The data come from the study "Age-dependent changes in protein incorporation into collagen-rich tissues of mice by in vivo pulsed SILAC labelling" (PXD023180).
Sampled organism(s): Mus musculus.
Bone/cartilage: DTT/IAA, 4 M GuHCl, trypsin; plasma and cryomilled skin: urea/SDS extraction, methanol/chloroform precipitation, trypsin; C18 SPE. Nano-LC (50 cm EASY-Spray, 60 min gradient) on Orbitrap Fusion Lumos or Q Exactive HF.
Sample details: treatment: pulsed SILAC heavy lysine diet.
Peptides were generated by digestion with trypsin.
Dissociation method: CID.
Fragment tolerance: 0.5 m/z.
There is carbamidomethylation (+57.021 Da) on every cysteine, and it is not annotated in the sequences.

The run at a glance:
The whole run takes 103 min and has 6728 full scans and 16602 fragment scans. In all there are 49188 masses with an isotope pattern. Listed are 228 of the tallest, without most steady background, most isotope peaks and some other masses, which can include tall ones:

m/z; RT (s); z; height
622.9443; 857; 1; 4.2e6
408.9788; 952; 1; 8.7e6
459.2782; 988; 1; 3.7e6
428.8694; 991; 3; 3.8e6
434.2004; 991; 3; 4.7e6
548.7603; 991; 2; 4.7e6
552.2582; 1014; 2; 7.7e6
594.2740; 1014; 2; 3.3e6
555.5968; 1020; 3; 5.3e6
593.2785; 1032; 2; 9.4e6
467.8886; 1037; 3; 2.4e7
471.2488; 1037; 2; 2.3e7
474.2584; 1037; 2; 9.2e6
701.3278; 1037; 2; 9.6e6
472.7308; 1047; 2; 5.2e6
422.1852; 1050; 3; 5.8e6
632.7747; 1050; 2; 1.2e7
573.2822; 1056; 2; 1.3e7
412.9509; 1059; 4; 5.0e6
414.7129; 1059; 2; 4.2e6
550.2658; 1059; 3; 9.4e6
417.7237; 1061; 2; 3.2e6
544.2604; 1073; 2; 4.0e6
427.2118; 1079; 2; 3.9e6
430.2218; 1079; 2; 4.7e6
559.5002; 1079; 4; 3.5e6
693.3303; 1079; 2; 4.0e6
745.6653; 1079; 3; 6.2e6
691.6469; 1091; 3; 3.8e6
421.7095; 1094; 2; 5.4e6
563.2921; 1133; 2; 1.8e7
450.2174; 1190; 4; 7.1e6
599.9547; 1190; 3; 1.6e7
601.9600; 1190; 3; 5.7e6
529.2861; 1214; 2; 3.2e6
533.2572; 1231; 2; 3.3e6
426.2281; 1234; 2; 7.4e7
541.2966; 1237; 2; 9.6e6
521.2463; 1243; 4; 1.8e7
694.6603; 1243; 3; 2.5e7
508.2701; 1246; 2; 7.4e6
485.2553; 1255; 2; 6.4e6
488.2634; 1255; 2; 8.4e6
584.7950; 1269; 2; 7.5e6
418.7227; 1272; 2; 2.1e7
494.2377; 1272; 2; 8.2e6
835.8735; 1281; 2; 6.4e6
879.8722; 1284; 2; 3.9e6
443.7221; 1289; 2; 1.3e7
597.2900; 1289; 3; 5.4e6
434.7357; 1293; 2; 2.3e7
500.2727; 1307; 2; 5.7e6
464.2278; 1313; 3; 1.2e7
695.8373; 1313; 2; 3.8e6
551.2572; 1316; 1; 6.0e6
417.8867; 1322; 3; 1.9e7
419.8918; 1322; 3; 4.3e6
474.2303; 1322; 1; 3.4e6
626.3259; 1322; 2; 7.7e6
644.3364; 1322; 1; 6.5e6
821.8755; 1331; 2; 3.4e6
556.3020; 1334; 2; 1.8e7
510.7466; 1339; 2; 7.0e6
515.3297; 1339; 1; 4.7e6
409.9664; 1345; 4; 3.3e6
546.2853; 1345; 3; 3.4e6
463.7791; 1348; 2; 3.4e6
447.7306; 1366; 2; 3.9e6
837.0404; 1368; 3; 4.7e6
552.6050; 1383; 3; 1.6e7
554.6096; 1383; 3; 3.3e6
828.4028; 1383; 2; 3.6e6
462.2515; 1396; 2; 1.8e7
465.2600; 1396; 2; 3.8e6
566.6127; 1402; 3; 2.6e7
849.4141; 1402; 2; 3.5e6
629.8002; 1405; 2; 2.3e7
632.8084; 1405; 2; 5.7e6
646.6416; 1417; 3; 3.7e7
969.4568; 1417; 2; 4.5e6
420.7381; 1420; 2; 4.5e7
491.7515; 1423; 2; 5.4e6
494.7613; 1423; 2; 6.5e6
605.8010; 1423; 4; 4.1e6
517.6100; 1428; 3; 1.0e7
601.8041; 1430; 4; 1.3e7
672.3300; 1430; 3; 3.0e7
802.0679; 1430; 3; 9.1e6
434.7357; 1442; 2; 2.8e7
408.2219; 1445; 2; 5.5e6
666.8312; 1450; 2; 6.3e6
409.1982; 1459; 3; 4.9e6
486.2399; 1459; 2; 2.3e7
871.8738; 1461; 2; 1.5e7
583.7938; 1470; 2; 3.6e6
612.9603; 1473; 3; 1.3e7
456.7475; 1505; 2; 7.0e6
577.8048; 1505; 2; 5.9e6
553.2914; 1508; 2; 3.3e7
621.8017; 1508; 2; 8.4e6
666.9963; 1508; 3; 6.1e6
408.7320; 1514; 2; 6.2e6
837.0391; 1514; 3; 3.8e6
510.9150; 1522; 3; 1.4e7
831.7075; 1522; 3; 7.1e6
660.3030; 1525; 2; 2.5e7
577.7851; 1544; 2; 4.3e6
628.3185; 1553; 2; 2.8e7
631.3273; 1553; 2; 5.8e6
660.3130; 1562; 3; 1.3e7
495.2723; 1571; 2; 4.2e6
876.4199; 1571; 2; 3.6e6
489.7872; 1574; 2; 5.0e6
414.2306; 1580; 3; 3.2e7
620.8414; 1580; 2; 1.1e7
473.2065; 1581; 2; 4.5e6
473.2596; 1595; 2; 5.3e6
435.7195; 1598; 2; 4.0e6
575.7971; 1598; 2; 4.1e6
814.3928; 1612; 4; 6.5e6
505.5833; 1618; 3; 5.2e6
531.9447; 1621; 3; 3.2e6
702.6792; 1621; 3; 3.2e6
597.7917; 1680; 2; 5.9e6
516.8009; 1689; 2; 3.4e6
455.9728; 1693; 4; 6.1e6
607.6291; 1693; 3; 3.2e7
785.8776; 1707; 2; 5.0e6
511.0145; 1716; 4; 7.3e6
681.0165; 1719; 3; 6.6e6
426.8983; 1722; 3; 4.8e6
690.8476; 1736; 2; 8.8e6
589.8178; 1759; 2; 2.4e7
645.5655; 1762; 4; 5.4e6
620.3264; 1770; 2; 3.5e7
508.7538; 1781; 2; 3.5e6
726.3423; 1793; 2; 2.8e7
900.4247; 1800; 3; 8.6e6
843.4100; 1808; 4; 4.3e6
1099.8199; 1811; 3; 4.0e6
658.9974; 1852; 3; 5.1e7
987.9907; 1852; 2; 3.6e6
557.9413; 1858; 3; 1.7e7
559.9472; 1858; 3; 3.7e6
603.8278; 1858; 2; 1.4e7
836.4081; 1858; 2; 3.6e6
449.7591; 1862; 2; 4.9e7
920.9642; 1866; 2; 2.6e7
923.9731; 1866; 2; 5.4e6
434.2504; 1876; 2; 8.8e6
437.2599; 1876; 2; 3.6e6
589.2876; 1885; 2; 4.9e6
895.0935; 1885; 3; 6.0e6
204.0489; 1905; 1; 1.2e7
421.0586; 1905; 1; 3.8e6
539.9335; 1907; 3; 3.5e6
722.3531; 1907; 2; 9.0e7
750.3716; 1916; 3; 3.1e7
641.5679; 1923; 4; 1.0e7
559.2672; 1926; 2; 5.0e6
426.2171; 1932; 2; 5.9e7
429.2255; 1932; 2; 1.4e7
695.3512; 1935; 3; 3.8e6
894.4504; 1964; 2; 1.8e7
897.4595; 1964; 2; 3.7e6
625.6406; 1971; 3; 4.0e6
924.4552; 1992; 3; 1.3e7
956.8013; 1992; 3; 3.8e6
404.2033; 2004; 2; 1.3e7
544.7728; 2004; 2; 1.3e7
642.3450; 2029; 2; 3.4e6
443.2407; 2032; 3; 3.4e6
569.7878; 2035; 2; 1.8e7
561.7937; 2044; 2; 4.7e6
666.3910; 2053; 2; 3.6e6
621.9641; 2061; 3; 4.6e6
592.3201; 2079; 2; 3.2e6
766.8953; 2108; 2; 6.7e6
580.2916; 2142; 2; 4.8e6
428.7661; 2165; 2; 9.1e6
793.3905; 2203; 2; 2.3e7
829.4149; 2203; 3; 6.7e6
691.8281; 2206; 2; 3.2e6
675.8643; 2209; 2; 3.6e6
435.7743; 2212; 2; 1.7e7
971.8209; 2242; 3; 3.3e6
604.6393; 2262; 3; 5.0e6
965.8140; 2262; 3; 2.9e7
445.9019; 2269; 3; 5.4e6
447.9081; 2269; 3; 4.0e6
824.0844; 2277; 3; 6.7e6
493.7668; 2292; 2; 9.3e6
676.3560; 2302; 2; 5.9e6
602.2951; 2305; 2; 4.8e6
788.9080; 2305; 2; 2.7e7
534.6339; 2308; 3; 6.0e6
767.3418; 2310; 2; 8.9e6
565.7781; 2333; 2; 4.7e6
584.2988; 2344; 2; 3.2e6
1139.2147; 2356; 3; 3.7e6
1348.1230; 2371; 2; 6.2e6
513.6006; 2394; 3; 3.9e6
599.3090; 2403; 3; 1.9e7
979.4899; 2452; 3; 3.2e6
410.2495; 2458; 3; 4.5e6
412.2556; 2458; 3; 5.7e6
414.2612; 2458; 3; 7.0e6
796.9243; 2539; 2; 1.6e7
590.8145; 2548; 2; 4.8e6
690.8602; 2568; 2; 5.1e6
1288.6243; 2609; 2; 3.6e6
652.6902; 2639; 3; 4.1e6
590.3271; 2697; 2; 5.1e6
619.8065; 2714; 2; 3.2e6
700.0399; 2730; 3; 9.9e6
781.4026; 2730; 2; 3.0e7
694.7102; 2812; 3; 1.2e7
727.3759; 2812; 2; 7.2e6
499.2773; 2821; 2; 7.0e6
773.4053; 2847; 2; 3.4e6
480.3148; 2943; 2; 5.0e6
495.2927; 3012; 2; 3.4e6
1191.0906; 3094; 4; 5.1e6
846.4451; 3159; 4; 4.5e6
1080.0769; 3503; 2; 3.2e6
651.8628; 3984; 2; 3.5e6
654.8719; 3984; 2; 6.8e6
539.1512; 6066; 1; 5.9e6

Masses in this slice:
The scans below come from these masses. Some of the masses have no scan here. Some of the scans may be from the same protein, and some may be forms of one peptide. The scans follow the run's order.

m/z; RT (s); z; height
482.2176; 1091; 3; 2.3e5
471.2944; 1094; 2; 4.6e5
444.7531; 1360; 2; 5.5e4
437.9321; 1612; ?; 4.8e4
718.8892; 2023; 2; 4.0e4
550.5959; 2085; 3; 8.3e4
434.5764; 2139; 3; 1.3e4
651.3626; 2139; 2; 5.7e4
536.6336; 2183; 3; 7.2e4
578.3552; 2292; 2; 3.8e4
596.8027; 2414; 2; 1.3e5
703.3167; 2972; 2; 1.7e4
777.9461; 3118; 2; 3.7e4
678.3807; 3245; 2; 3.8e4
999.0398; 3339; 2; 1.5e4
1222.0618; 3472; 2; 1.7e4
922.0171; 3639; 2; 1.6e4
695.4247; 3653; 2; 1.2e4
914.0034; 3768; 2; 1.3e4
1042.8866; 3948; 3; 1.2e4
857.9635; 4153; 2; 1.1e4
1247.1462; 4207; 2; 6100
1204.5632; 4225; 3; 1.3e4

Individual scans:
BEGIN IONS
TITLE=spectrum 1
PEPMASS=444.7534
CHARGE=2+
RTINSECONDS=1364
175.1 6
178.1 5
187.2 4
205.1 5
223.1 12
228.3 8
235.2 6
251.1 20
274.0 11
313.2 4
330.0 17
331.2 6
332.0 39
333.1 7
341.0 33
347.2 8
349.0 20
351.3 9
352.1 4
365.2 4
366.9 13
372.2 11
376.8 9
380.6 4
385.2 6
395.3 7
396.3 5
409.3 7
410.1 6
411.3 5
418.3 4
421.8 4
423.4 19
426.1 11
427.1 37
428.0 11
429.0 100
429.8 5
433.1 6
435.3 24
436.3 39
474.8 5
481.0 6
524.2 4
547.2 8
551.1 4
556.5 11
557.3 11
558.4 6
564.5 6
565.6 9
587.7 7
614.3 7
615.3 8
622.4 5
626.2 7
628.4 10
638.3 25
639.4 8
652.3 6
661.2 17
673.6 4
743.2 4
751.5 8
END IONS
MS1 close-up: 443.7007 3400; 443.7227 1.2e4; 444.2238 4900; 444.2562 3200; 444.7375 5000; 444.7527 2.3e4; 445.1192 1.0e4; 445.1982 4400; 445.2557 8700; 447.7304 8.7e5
Putative peptide: HLNLSGNK[Label:13C(6)] (secure, 99%)
Source protein: Acidic leucine-rich nuclear phosphoprotein 32 family member A (Anp32a, O35381) (or a close relative)
Peak annotations: 223.1 (a2) | 251.1 (b2) | 347.2 (b3-H2O) | 365.2 (b3) | 524.2 (y5) | 547.2 (b5-H2O) | 622.4 (b6) | 638.3 (y6) | 639.4 (y6 isotope) | 751.5 (y7)

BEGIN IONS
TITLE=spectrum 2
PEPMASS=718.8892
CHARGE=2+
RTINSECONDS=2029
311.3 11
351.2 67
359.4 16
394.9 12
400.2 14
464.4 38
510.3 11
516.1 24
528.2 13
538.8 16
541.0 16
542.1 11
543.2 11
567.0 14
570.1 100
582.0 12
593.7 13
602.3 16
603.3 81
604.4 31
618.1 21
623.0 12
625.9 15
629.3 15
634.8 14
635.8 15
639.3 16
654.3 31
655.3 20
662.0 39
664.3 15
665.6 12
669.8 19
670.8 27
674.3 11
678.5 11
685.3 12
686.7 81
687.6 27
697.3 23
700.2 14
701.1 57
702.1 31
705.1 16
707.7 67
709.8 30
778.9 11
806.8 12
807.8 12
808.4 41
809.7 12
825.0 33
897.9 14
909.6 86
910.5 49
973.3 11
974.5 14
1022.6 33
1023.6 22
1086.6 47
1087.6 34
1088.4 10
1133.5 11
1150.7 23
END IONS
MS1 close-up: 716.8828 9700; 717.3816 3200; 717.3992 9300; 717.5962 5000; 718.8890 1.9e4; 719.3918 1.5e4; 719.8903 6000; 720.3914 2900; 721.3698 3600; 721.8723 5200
Putative peptide: TGQQLTSEQLPTK[Label:13C(6)] (secure, 99%)
Source protein: ABI family member 3 binding protein (Abi3bp, A0A338P6S8)
Peak annotations: 351.2 (y3) | 464.4 (y4) | 510.3 (b5-H2O) | 528.2 (b5) | 629.3 (b6) | 709.8 (prec-H2O++) | 808.4 (y7) | 909.6 (y8) | 910.5 (y8 isotope) | 1022.6 (y9) | 1023.6 (y9 isotope) | 1086.6 (b10) | 1087.6 (b10 isotope) | 1150.7 (y10)

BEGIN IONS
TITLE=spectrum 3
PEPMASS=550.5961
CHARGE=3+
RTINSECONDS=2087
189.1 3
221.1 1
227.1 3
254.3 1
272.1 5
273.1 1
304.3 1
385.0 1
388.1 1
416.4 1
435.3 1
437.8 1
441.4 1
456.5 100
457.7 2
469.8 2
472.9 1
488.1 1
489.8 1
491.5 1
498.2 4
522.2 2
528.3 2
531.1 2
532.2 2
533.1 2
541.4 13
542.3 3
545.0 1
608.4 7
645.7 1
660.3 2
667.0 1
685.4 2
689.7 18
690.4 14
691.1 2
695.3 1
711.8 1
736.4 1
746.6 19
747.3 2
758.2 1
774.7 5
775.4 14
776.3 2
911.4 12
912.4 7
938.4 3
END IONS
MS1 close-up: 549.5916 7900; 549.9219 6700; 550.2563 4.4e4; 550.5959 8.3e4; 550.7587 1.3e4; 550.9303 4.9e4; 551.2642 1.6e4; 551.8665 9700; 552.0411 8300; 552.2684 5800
Putative peptide: TGLYNYYDDEK[Label:13C(6)]EK[Label:13C(6)] (secure, 99%)
Source protein: Serpin H1 (Serpinh1, P19324)
Peak annotations: 272.1 (b3) | 498.2 (y11+++) | 528.3 (y4-NH3) | 532.2 (b5-NH3) | 608.4 (y9++) | 660.3 (y5) | 689.7 (y10++) | 746.6 (y11++) | 775.4 (y6) | 776.3 (y6 isotope) | 938.4 (y7)

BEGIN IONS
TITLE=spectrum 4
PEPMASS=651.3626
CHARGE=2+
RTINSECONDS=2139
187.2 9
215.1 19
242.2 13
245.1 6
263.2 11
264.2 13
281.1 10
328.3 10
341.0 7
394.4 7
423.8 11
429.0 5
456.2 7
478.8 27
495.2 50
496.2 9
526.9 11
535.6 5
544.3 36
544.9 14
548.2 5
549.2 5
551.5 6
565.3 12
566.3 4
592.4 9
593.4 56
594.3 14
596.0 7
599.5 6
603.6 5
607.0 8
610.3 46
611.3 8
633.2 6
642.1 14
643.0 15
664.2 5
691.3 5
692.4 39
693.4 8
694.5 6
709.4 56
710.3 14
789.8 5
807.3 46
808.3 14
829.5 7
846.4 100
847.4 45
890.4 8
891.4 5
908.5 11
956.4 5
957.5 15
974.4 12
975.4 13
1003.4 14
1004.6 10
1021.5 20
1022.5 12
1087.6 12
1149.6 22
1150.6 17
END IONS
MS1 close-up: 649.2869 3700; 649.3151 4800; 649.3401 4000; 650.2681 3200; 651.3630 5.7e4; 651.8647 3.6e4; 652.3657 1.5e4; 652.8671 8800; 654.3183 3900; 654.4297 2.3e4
Putative peptide: DVLQHVDTIQK[Label:13C(6)] (secure, 99%)
Source protein: Monoglyceride lipase (Mgll, O35678)
Peak annotations: 187.2 (a2) | 215.1 (b2) | 263.2 (y2-H2O) | 264.2 (y2-NH3) | 281.1 (y2) | 328.3 (b3) | 394.4 (y3) | 423.8 (y7++) | 456.2 (b4) | 478.8 (y8-H2O++) | 495.2 (y4) | 496.2 (y4 isotope) | 544.3 (y9++) | 565.3 (a5) | 592.4 (y5-H2O) | 593.4 (b5) | 594.3 (b5 isotope) | 610.3 (y5) | 611.3 (y5 isotope) | 642.1 (prec-H2O++) | 692.4 (b6) | 693.4 (b6 isotope) | 709.4 (y6) | 710.3 (y6 isotope) | 807.3 (b7) | 808.3 (b7 isotope) | 829.5 (y7-NH3) | 846.4 (y7) | 847.4 (y7 isotope) | 890.4 (b8-H2O) | 908.5 (b8) | 957.5 (y8-NH3) | 974.4 (y8) | 1003.4 (b9-H2O) | 1004.6 (b9-H2O isotope) | 1021.5 (b9) | 1022.5 (b9 isotope) | 1087.6 (y9) | 1149.6 (b10) | 1150.6 (b10 isotope)

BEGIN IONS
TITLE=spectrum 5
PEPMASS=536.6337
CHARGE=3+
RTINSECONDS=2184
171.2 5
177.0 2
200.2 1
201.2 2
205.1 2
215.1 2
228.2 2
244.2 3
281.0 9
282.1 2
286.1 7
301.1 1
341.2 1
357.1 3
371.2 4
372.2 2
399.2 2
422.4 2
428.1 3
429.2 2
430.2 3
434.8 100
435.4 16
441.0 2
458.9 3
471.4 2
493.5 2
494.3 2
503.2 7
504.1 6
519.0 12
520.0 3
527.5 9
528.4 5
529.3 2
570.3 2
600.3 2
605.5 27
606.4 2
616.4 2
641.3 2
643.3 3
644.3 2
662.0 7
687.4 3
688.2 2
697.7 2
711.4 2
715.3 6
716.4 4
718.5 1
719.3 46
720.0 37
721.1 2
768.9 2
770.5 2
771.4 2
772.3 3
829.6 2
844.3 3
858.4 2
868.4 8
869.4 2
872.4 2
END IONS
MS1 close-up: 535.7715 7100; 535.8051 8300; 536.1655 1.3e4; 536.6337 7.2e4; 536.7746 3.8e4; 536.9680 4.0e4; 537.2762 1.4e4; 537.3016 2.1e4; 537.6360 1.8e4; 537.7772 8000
Putative peptide: AVDIPHM[Oxidation]DIEALK[Label:13C(6)]K[Label:13C(6)] (favoured, 75%); alternatively AVDIP[Oxidation]HMDIEALK[Label:13C(6)]K[Label:13C(6)] (outside chance, 20%)
The peaks do not settle the modification site.
Source protein: Large ribosomal subunit protein uL1 (Rpl10a, P53026)
Peak annotations (best match): 171.2 (b2) | 286.1 (b3) | 600.3 (y5) | 719.3 (y12++)

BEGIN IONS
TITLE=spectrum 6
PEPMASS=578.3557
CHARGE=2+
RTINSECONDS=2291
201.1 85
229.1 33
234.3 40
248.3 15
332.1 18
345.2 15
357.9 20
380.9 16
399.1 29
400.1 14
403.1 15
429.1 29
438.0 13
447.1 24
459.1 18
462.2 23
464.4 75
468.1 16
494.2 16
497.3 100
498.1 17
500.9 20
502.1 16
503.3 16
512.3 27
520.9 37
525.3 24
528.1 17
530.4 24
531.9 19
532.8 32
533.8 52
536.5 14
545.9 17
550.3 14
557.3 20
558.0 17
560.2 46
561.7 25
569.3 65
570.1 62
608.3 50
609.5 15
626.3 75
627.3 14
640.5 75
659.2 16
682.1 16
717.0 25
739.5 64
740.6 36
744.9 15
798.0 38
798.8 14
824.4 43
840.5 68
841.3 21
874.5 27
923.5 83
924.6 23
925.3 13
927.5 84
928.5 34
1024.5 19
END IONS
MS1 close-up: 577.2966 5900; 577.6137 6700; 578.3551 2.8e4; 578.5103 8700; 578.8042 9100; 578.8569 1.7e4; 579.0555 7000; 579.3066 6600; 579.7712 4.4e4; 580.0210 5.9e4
Putative peptide: DLSTIEPLK[Label:13C(6)]K[Label:13C(6)] (secure, 99%)
Source protein: Acidic leucine-rich nuclear phosphoprotein 32 family member A (Anp32a, O35381)
Peak annotations: 201.1 (a2) | 229.1 (b2) | 399.1 (b4-H2O) | 464.4 (y8++) | 497.3 (y4) | 498.1 (y4 isotope) | 520.9 (y9++) | 569.3 (prec-H2O++) | 626.3 (y5) | 627.3 (y5 isotope) | 659.2 (b6) | 739.5 (y6) | 740.6 (y6 isotope) | 840.5 (y7) | 841.3 (y7 isotope) | 927.5 (y8) | 928.5 (y8 isotope)

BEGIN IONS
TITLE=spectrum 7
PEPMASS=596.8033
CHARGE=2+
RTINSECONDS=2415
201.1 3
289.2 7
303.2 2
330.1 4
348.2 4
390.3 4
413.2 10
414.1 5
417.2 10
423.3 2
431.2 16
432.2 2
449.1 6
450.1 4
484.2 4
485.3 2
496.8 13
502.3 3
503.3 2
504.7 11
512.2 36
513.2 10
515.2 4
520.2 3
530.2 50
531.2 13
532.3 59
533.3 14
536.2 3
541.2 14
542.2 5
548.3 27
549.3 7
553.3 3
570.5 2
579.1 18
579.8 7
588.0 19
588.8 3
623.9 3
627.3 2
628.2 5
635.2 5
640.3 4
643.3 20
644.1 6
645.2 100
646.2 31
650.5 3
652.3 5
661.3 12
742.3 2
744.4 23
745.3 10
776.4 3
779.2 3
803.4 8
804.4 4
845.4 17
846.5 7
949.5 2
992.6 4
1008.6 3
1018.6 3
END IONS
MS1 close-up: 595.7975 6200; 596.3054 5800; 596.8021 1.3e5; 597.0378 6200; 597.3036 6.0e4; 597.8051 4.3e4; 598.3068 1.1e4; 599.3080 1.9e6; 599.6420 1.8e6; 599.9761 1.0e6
Putative peptide: EAFTVIDQNR (secure, 99%)
Source protein: Myosin regulatory light chain 11 (Myl11, P97457)
Peak annotations: 201.1 (b2) | 289.2 (y2) | 330.1 (b3-H2O) | 348.2 (b3) | 417.2 (y3) | 423.3 (y7++) | 431.2 (b4-H2O) | 432.2 (b4-H2O isotope) | 449.1 (b4) | 496.8 (y8++) | 515.2 (y4-NH3) | 520.2 (a5) | 530.2 (b5-H2O) | 531.2 (b5-H2O isotope) | 532.3 (y4) | 533.3 (y4 isotope) | 548.3 (b5) | 549.3 (b5 isotope) | 588.0 (prec-H2O++) | 627.3 (y5-H2O) | 628.2 (y5-NH3) | 643.3 (b6-H2O) | 644.1 (b6-H2O isotope) | 645.2 (y5) | 646.2 (y5 isotope) | 661.3 (b6) | 744.4 (y6) | 745.3 (y6 isotope) | 776.4 (b7) | 845.4 (y7) | 846.5 (y7 isotope) | 992.6 (y8) | 1018.6 (b9)

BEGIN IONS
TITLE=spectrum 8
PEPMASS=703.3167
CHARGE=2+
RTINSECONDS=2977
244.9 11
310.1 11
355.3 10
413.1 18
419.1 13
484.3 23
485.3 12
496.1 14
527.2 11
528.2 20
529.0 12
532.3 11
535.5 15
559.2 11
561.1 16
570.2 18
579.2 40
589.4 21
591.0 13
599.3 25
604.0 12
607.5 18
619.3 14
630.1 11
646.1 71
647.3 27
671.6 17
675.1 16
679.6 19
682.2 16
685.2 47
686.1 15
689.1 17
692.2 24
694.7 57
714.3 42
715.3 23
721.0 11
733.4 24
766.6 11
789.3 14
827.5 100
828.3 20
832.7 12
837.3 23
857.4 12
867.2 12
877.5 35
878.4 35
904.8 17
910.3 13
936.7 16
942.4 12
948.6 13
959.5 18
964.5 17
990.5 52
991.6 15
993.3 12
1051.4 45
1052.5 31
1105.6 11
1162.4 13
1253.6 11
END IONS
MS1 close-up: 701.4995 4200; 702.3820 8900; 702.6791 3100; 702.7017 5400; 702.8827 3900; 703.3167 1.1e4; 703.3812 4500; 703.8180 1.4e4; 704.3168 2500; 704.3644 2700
Putative peptide: DEGNYLDDALM[Oxidation]K[Label:13C(6)] (secure, 99%)
Source protein: Annexin A4 (Anxa4, P97429)
Peak annotations: 244.9 (b2) | 484.3 (y4) | 579.2 (b5) | 599.3 (y5) | 646.1 (y11++) | 692.2 (b6) | 694.7 (prec-H2O++) | 714.3 (y6) | 715.3 (y6 isotope) | 789.3 (b7-H2O) | 827.5 (y7) | 828.3 (y7 isotope) | 990.5 (y8) | 991.6 (y8 isotope) | 993.3 (b9)

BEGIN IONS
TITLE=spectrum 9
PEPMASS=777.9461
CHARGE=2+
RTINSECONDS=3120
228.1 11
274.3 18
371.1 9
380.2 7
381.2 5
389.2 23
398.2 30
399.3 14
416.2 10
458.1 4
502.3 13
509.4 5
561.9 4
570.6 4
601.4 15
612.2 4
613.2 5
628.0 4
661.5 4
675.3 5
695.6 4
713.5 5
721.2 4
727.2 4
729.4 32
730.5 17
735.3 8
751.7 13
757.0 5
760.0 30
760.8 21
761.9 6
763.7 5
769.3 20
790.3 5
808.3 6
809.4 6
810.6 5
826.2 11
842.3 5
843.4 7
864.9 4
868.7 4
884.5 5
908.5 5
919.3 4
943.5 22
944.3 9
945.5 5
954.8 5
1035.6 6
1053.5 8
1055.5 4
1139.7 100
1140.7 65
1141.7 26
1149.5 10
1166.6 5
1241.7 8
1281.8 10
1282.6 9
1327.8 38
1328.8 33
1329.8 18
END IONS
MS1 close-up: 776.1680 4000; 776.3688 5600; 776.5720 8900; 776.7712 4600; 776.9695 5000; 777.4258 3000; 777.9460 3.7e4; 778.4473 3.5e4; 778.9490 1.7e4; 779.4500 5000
Putative peptide: VQSTPVTIQVIDVR (secure, 99%)
Source protein: Desmoglein-3 (Dsg3, O35902)
Peak annotations: 228.1 (b2) | 274.3 (y2) | 371.1 (y3-H2O) | 389.2 (y3) | 398.2 (b4-H2O) | 416.2 (b4) | 502.3 (y4) | 601.4 (y5) | 729.4 (y6) | 730.5 (y6 isotope) | 809.4 (b8-NH3) | 943.5 (y8) | 944.3 (y8 isotope) | 1035.6 (b10-H2O) | 1053.5 (b10) | 1139.7 (y10) | 1140.7 (y10 isotope) | 1166.6 (b11) | 1281.8 (b12) | 1282.6 (b12 isotope) | 1327.8 (y12) | 1328.8 (y12 isotope)

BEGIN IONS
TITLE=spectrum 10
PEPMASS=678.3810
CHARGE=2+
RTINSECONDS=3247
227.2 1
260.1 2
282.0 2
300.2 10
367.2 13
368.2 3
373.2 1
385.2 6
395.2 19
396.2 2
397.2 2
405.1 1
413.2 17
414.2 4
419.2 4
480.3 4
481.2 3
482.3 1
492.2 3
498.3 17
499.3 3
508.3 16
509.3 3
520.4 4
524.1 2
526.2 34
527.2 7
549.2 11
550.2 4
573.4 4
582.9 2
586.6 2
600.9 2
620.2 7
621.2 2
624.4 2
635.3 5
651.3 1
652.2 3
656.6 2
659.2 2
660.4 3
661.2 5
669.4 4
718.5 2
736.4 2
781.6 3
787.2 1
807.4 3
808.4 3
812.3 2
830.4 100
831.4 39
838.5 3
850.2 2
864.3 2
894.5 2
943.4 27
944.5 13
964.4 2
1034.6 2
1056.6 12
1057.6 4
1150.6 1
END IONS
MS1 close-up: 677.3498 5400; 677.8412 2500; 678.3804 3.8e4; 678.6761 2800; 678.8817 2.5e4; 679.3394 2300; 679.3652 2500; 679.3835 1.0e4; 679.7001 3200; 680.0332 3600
Putative peptide: EGLILPIAGSTER (secure, 99%)
Source protein: Polyunsaturated fatty acid (12S)/(13S)-lipoxygenase, epidermal-type (Alox12e, P55249)
Peak annotations: 282.0 (b3-H2O) | 300.2 (b3) | 367.2 (y7++) | 385.2 (a4) | 395.2 (b4-H2O) | 396.2 (b4-H2O isotope) | 405.1 (y3) | 413.2 (b4) | 414.2 (b4 isotope) | 492.2 (y4) | 498.3 (a5) | 508.3 (b5-H2O) | 509.3 (b5-H2O isotope) | 526.2 (b5) | 527.2 (b5 isotope) | 549.2 (y5) | 550.2 (y5 isotope) | 620.2 (y6) | 621.2 (y6 isotope) | 669.4 (prec-H2O++) | 736.4 (b7) | 807.4 (b8) | 830.4 (y8) | 831.4 (y8 isotope) | 943.4 (y9) | 944.5 (y9 isotope) | 1056.6 (y10) | 1057.6 (y10 isotope)

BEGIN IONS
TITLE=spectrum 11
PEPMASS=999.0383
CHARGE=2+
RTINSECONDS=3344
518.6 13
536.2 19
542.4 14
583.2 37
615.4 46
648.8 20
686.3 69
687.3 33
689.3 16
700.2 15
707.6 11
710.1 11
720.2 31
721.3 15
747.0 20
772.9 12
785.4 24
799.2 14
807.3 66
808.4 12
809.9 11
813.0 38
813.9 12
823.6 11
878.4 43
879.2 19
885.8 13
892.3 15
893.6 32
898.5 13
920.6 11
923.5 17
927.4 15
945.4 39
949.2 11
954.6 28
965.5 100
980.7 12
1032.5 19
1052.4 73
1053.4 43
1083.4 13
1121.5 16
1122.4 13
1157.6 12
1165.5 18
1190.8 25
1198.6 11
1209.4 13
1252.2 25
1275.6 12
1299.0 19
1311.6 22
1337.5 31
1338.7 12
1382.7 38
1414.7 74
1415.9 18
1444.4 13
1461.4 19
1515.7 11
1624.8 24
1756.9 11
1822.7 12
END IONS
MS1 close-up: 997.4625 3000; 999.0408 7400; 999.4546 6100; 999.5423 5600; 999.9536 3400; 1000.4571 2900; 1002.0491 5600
Putative peptide: VICPLPSASSSIVAPTELR (secure, 99%)
Source protein: Desmoglein-3 (Dsg3, O35902)
Peak annotations: 583.2 (b5) | 615.4 (y5) | 686.3 (y6) | 687.3 (y6 isotope) | 785.4 (y7) | 813.0 (y16++) | 898.5 (y8) | 1311.6 (b13) | 1382.7 (b14) | 1414.7 (y14) | 1415.9 (y14 isotope) | 1624.8 (y16)

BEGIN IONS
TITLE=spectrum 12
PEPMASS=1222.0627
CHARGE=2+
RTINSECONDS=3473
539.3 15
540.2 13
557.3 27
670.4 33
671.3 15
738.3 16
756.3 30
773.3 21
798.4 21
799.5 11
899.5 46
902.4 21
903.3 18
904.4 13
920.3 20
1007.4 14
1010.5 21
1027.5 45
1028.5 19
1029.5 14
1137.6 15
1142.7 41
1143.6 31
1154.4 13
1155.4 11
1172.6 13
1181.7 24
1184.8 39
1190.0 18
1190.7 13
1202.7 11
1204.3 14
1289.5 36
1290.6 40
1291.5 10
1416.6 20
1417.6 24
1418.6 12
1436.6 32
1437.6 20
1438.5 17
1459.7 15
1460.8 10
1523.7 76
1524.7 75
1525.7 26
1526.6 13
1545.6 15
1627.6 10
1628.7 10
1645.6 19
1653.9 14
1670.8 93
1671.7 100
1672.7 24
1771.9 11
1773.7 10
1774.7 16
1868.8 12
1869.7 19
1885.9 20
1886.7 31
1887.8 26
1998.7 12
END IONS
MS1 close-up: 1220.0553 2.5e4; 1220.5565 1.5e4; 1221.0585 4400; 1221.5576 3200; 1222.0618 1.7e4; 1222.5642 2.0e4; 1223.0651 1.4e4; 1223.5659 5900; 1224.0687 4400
Putative peptide: AGAEGSSNVFSM[Oxidation]FDQTQIQEFK[Label:13C(6)] (secure, 99%)
Source protein: Myosin regulatory light chain 11 (Myl11, P97457)
Peak annotations: 539.3 (y4-H2O) | 557.3 (y4) | 670.4 (y5) | 671.3 (y5 isotope) | 756.3 (b9-NH3) | 773.3 (b9) | 798.4 (y6) | 799.5 (y6 isotope) | 899.5 (y7) | 902.4 (b10-H2O) | 920.3 (b10) | 1007.4 (b11) | 1010.5 (y8-NH3) | 1027.5 (y8) | 1028.5 (y8 isotope) | 1142.7 (y9) | 1143.6 (y9 isotope) | 1154.4 (b12) | 1155.4 (b12 isotope) | 1289.5 (y10) | 1416.6 (b14) | 1436.6 (y11) | 1437.6 (y11 isotope) | 1523.7 (y12) | 1524.7 (y12 isotope) | 1627.6 (b16-H2O) | 1628.7 (b16-H2O isotope) | 1645.6 (b16) | 1670.8 (y13) | 1671.7 (y13 isotope) | 1773.7 (b17) | 1868.8 (b18-H2O) | 1869.7 (b18-NH3) | 1886.7 (b18) | 1887.8 (b18 isotope)

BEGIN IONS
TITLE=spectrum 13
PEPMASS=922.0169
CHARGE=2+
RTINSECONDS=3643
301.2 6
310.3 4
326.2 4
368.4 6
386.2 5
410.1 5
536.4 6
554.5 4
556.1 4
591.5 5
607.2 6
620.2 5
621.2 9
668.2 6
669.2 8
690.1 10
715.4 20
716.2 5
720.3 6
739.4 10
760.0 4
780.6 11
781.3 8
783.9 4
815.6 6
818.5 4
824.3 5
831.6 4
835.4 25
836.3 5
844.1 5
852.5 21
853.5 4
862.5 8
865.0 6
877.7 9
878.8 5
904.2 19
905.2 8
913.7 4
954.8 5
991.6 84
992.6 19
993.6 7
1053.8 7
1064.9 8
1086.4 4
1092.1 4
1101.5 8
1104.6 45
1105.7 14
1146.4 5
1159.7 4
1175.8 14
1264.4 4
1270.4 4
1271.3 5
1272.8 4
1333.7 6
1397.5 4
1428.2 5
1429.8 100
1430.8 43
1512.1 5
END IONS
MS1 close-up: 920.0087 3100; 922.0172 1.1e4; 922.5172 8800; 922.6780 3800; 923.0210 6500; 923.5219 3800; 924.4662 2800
Putative peptide: VNSLPEVLPILNSNEAK[Label:13C(6)] (secure, 99%)
Source protein: Integrin alpha-6 (Itga6, Q61739)
Peak annotations: 301.2 (b3) | 386.2 (a4) | 668.2 (y6) | 715.4 (y13++) | 739.4 (b7) | 815.6 (y15++) | 835.4 (b8-NH3) | 836.3 (b8-NH3 isotope) | 852.5 (b8) | 853.5 (b8 isotope) | 991.6 (y9) | 992.6 (y9 isotope) | 1104.6 (y10) | 1105.7 (y10 isotope) | 1175.8 (b11) | 1272.8 (b12-NH3) | 1429.8 (y13) | 1430.8 (y13 isotope)

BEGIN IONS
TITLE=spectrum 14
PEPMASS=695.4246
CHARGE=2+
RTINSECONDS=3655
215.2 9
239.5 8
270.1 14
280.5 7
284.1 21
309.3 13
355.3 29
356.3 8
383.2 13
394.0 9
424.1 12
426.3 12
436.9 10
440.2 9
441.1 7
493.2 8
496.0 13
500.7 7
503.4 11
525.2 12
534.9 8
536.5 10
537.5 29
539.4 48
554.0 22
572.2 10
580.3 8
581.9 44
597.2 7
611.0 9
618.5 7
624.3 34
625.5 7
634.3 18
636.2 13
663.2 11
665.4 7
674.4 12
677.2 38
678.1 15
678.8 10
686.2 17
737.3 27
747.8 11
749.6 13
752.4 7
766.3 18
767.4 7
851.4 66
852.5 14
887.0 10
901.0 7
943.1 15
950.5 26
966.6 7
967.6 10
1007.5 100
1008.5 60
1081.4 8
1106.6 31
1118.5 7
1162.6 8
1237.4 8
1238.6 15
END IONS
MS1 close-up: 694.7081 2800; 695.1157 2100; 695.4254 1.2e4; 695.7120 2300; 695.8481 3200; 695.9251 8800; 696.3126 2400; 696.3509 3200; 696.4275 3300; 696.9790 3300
Putative peptide: LGLVGVNLSLDGVK[Label:13C(6)] (secure, 99%)
Source protein: ATP-citrate synthase (Acly, Q91V92)
Peak annotations: 284.1 (b3) | 355.3 (a4) | 383.2 (b4) | 424.1 (y4) | 426.3 (y8++) | 440.2 (b5) | 539.4 (b6) | 554.0 (y11++) | 624.3 (y6) | 625.5 (y6 isotope) | 686.2 (prec-H2O++) | 737.3 (y7) | 766.3 (b8) | 767.4 (b8 isotope) | 851.4 (y8) | 852.5 (y8 isotope) | 950.5 (y9) | 966.6 (b10) | 1007.5 (y10) | 1008.5 (y10 isotope) | 1081.4 (b11) | 1106.6 (y11)

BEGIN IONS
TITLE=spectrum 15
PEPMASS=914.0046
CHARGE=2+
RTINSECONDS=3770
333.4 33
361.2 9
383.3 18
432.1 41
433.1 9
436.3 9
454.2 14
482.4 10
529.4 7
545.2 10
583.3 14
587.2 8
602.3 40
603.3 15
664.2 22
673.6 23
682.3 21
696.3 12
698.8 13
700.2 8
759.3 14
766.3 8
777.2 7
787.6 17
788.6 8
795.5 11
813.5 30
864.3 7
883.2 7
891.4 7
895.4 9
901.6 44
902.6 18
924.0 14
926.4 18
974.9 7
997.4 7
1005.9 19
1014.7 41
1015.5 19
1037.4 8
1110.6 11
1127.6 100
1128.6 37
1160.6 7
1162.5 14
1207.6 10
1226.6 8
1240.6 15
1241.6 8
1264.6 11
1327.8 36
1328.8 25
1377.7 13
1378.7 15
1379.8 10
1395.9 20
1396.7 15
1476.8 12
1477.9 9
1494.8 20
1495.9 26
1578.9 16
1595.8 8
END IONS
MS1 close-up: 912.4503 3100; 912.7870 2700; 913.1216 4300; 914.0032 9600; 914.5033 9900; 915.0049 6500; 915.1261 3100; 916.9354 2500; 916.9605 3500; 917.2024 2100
Putative peptide: EVGDVSILINNAGIVTGR (secure, 99%)
Source protein: Epidermal retinol dehydrogenase 2 (Sdr16c5, Q7TQA3)
Peak annotations: 333.4 (y3) | 383.3 (b4-H2O) | 432.1 (y4) | 433.1 (y4 isotope) | 482.4 (b5-H2O) | 545.2 (y5) | 587.2 (b6) | 602.3 (y6) | 603.3 (y6 isotope) | 673.6 (y7) | 682.3 (b7-H2O) | 700.2 (b7) | 787.6 (y8) | 788.6 (y8 isotope) | 795.5 (b8-H2O) | 813.5 (b8) | 901.6 (y9) | 902.6 (y9 isotope) | 926.4 (b9) | 997.4 (y10-NH3) | 1014.7 (y10) | 1110.6 (y11-NH3) | 1127.6 (y11) | 1128.6 (y11 isotope) | 1207.6 (b12-H2O) | 1240.6 (y12) | 1241.6 (y12 isotope) | 1264.6 (b13-H2O) | 1327.8 (y13) | 1328.8 (y13 isotope) | 1377.7 (b14-H2O) | 1378.7 (b14-NH3) | 1379.8 (b14-NH3 isotope) | 1395.9 (b14) | 1396.7 (b14 isotope) | 1476.8 (b15-H2O) | 1494.8 (b15) | 1578.9 (b16-NH3) | 1595.8 (b16)

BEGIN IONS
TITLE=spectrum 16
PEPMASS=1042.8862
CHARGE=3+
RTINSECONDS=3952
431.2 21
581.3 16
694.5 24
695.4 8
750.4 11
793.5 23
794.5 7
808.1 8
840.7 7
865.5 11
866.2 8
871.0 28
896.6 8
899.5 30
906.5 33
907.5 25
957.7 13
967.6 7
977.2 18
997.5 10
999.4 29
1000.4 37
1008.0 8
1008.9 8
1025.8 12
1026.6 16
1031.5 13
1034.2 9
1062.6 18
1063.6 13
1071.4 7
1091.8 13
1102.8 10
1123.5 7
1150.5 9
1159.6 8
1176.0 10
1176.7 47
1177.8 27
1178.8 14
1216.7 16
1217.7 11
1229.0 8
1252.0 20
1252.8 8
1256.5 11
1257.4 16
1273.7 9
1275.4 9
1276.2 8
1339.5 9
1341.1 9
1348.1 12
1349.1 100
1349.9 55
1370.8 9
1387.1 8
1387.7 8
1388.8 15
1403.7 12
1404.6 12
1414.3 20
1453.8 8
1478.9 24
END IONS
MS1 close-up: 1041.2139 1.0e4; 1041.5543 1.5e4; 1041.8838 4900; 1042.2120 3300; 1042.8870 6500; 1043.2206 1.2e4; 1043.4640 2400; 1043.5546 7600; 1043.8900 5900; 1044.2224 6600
Putative peptide: ATEEPSGTGSDELIK[Label:13C(6)]SDQVNGVLVLSLLDK[Label:13C(6)] (probable, 90%)
Source protein: Caveolae-associated protein 1 (Cavin1, O54724)
Peak annotations: 431.2 (b4) | 581.3 (y5) | 694.5 (y6) | 695.4 (y6 isotope) | 793.5 (y7) | 871.0 (y16++) | 899.5 (y26+++) | 906.5 (y8) | 1062.6 (y10) | 1063.6 (y10 isotope) | 1159.6 (y11-NH3) | 1176.7 (y11) | 1256.5 (b13-H2O or y24++) | 1273.7 (b25++) | 1349.1 (y26++) | 1387.7 (b14) | 1403.7 (y13) | 1404.6 (y13 isotope) | 1478.9 (b29-H2O++)

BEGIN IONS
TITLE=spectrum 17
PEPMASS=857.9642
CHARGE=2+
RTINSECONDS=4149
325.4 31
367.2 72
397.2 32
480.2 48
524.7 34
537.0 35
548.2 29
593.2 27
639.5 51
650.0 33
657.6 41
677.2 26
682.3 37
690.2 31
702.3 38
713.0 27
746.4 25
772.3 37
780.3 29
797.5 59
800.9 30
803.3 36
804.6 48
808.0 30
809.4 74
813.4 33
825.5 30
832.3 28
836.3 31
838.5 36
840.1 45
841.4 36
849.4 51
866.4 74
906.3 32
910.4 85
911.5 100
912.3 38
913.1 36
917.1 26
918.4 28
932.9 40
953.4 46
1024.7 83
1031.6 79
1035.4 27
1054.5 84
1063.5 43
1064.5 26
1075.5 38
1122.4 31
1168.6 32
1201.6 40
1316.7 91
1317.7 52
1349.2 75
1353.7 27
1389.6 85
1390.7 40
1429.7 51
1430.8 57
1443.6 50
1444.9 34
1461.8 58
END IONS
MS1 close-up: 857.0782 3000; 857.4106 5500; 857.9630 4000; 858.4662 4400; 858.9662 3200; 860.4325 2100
Putative peptide: DGIIDFTSGSELLITK[Label:13C(6)] (secure, 99%)
Source protein: Unconventional myosin-Ic (Myo1c, Q9WTI7)
Peak annotations: 367.2 (y3) | 480.2 (y4) | 593.2 (y5) | 809.4 (y7) | 832.3 (b8-NH3) | 866.4 (y8) | 906.3 (b9) | 953.4 (y9) | 1054.5 (y10) | 1122.4 (b11) | 1201.6 (y11) | 1316.7 (y12) | 1317.7 (y12 isotope) | 1429.7 (y13) | 1430.8 (y13 isotope) | 1461.8 (b14)

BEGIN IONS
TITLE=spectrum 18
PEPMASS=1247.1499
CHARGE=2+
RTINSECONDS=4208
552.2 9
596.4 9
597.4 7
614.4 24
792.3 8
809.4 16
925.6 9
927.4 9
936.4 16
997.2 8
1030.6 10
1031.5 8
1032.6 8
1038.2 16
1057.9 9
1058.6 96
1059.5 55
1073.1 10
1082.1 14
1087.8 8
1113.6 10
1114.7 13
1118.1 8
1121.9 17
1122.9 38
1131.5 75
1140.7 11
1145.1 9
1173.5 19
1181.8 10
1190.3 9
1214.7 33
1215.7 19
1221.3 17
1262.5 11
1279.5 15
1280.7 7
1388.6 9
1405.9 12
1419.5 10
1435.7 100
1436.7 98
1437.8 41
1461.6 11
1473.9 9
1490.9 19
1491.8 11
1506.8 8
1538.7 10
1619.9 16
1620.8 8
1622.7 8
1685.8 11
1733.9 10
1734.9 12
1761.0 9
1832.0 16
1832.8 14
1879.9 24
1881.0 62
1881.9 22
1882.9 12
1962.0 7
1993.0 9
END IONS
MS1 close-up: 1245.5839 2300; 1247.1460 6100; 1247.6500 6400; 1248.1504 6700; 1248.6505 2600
Putative peptide: NASLDLPYEYLRPSLVENSVTI (secure, 99%)
Source protein: Polyunsaturated fatty acid (12S)/(13S)-lipoxygenase, epidermal-type (Alox12e, P55249)
Peak annotations: 596.4 (b6-H2O) | 614.4 (b6) | 997.2 (y17++) | 1038.2 (b18++) | 1058.6 (y10) | 1059.5 (y10 isotope) | 1131.5 (b20++) | 1190.3 (y21++) | 1214.7 (y11) | 1215.7 (y11 isotope) | 1262.5 (b11-NH3) | 1279.5 (b11) | 1280.7 (b11 isotope) | 1435.7 (b12) | 1436.7 (b12 isotope) | 1473.9 (y13-NH3) | 1490.9 (y13) | 1491.8 (y13 isotope) | 1619.9 (y14 or b14) | 1832.0 (b16) | 1879.9 (y16) | 1993.0 (y17)

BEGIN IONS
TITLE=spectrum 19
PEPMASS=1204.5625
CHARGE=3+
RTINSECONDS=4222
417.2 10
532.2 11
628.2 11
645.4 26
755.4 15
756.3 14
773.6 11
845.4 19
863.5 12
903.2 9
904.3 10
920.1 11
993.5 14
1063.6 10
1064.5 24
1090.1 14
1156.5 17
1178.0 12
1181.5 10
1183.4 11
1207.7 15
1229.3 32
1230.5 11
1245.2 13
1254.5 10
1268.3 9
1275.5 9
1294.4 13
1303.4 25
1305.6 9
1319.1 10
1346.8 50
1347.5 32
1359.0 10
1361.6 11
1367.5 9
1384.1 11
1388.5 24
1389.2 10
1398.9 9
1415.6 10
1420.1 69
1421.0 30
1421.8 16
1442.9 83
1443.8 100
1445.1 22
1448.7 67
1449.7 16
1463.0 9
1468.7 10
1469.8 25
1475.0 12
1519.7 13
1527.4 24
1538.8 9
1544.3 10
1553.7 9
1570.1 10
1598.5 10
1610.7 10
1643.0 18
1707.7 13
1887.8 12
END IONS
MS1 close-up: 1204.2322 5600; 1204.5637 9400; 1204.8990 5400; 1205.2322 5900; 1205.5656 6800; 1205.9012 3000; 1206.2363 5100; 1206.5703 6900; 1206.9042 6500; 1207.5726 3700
Putative peptide: AGAEGSSNVFSM[Oxidation]FDQTQIQ[Deamidated]EFKEAFTVIDQNR (outside chance, 20%); alternatively AGAEGSSNVFSM[Oxidation]FDQTQ[Deamidated]IQEFKEAFTVIDQNR (outside chance, 10%); alternatively AGAEGSSNVFSM[Oxidation]FDQ[Deamidated]TQIQEFKEAFTVIDQNR (outside chance, 10%)
The peaks do not settle the modification site.
Source protein: Myosin regulatory light chain 11 (Myl11, P97457), if the peptide is right
Peak annotations (best match): 417.2 (y3) | 532.2 (y4) | 628.2 (y5-NH3) | 645.4 (y5) | 755.4 (b9-H2O) | 845.4 (y7) | 1063.6 (y9) | 1229.3 (y20++) | 1275.5 (b23++) | 1303.4 (y21++) | 1346.8 (y22++) | 1384.1 (b25++) | 1420.1 (y23++) | 1469.8 (y24++) | 1570.1 (y26++) | 1598.5 (b29++) | 1707.7 (y14-H2O)

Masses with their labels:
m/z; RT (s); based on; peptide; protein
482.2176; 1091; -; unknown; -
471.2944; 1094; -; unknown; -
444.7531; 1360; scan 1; HLNLSGNK[Label:13C(6)]; Anp32a (or a close relative)
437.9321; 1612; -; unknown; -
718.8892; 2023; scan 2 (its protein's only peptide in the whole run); TGQQLTSEQLPTK[Label:13C(6)]; Abi3bp (rests on one peptide)
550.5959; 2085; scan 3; TGLYNYYDDEK[Label:13C(6)]EK[Label:13C(6)]; Serpinh1
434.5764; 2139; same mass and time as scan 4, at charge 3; DVLQHVDTIQK[Label:13C(6)]; Mgll
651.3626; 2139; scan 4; DVLQHVDTIQK[Label:13C(6)]; Mgll
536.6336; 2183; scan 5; AVDIPHM[Oxidation]DIEALK[Label:13C(6)]K[Label:13C(6)] (site uncertain); Rpl10a
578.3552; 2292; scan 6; DLSTIEPLK[Label:13C(6)]K[Label:13C(6)]; Anp32a
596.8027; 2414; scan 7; EAFTVIDQNR; Myl11
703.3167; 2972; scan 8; DEGNYLDDALM[Oxidation]K[Label:13C(6)]; Anxa4
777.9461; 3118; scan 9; VQSTPVTIQVIDVR; Dsg3
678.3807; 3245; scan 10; EGLILPIAGSTER; Alox12e
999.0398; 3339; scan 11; VICPLPSASSSIVAPTELR; Dsg3
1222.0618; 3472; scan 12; AGAEGSSNVFSM[Oxidation]FDQTQIQEFK[Label:13C(6)]; Myl11
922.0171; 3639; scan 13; VNSLPEVLPILNSNEAK[Label:13C(6)]; Itga6
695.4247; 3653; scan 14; LGLVGVNLSLDGVK[Label:13C(6)]; Acly
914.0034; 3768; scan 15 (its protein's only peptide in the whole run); EVGDVSILINNAGIVTGR; Sdr16c5 (rests on one peptide)
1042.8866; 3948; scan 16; ATEEPSGTGSDELIK[Label:13C(6)]SDQVNGVLVLSLLDK[Label:13C(6)]; Cavin1
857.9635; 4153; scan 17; DGIIDFTSGSELLITK[Label:13C(6)]; Myo1c
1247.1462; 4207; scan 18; NASLDLPYEYLRPSLVENSVTI; Alox12e
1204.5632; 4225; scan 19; AGAEGSSNVFSM[Oxidation]FDQTQIQ[Deamidated]EFKEAFTVIDQNR (only a guess); Myl11, if the peptide is right

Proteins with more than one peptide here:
- Scans 1 and 6: 2 peptides of Acidic leucine-rich nuclear phosphoprotein 32 family member A (Anp32a, O35381). These scans cover residues 92-99 and 102-111 of its 247 residues. 1 of the peptides could also come from a close relative.
- Scans 7 and 12: 2 peptides of Myosin regulatory light chain 11 (Myl11, P97457). These scans cover residues 10-41 of its 169 residues. Scan 19 may belong here too.
- Scans 9 and 11: 2 peptides of Desmoglein-3 (Dsg3, O35902). These scans cover residues 365-378 and 960-978 of its 993 residues.
- Scans 10 and 18: 2 peptides of Polyunsaturated fatty acid (12S)/(13S)-lipoxygenase, epidermal-type (Alox12e, P55249). These scans cover residues 146-158 and 641-662 of its 662 residues.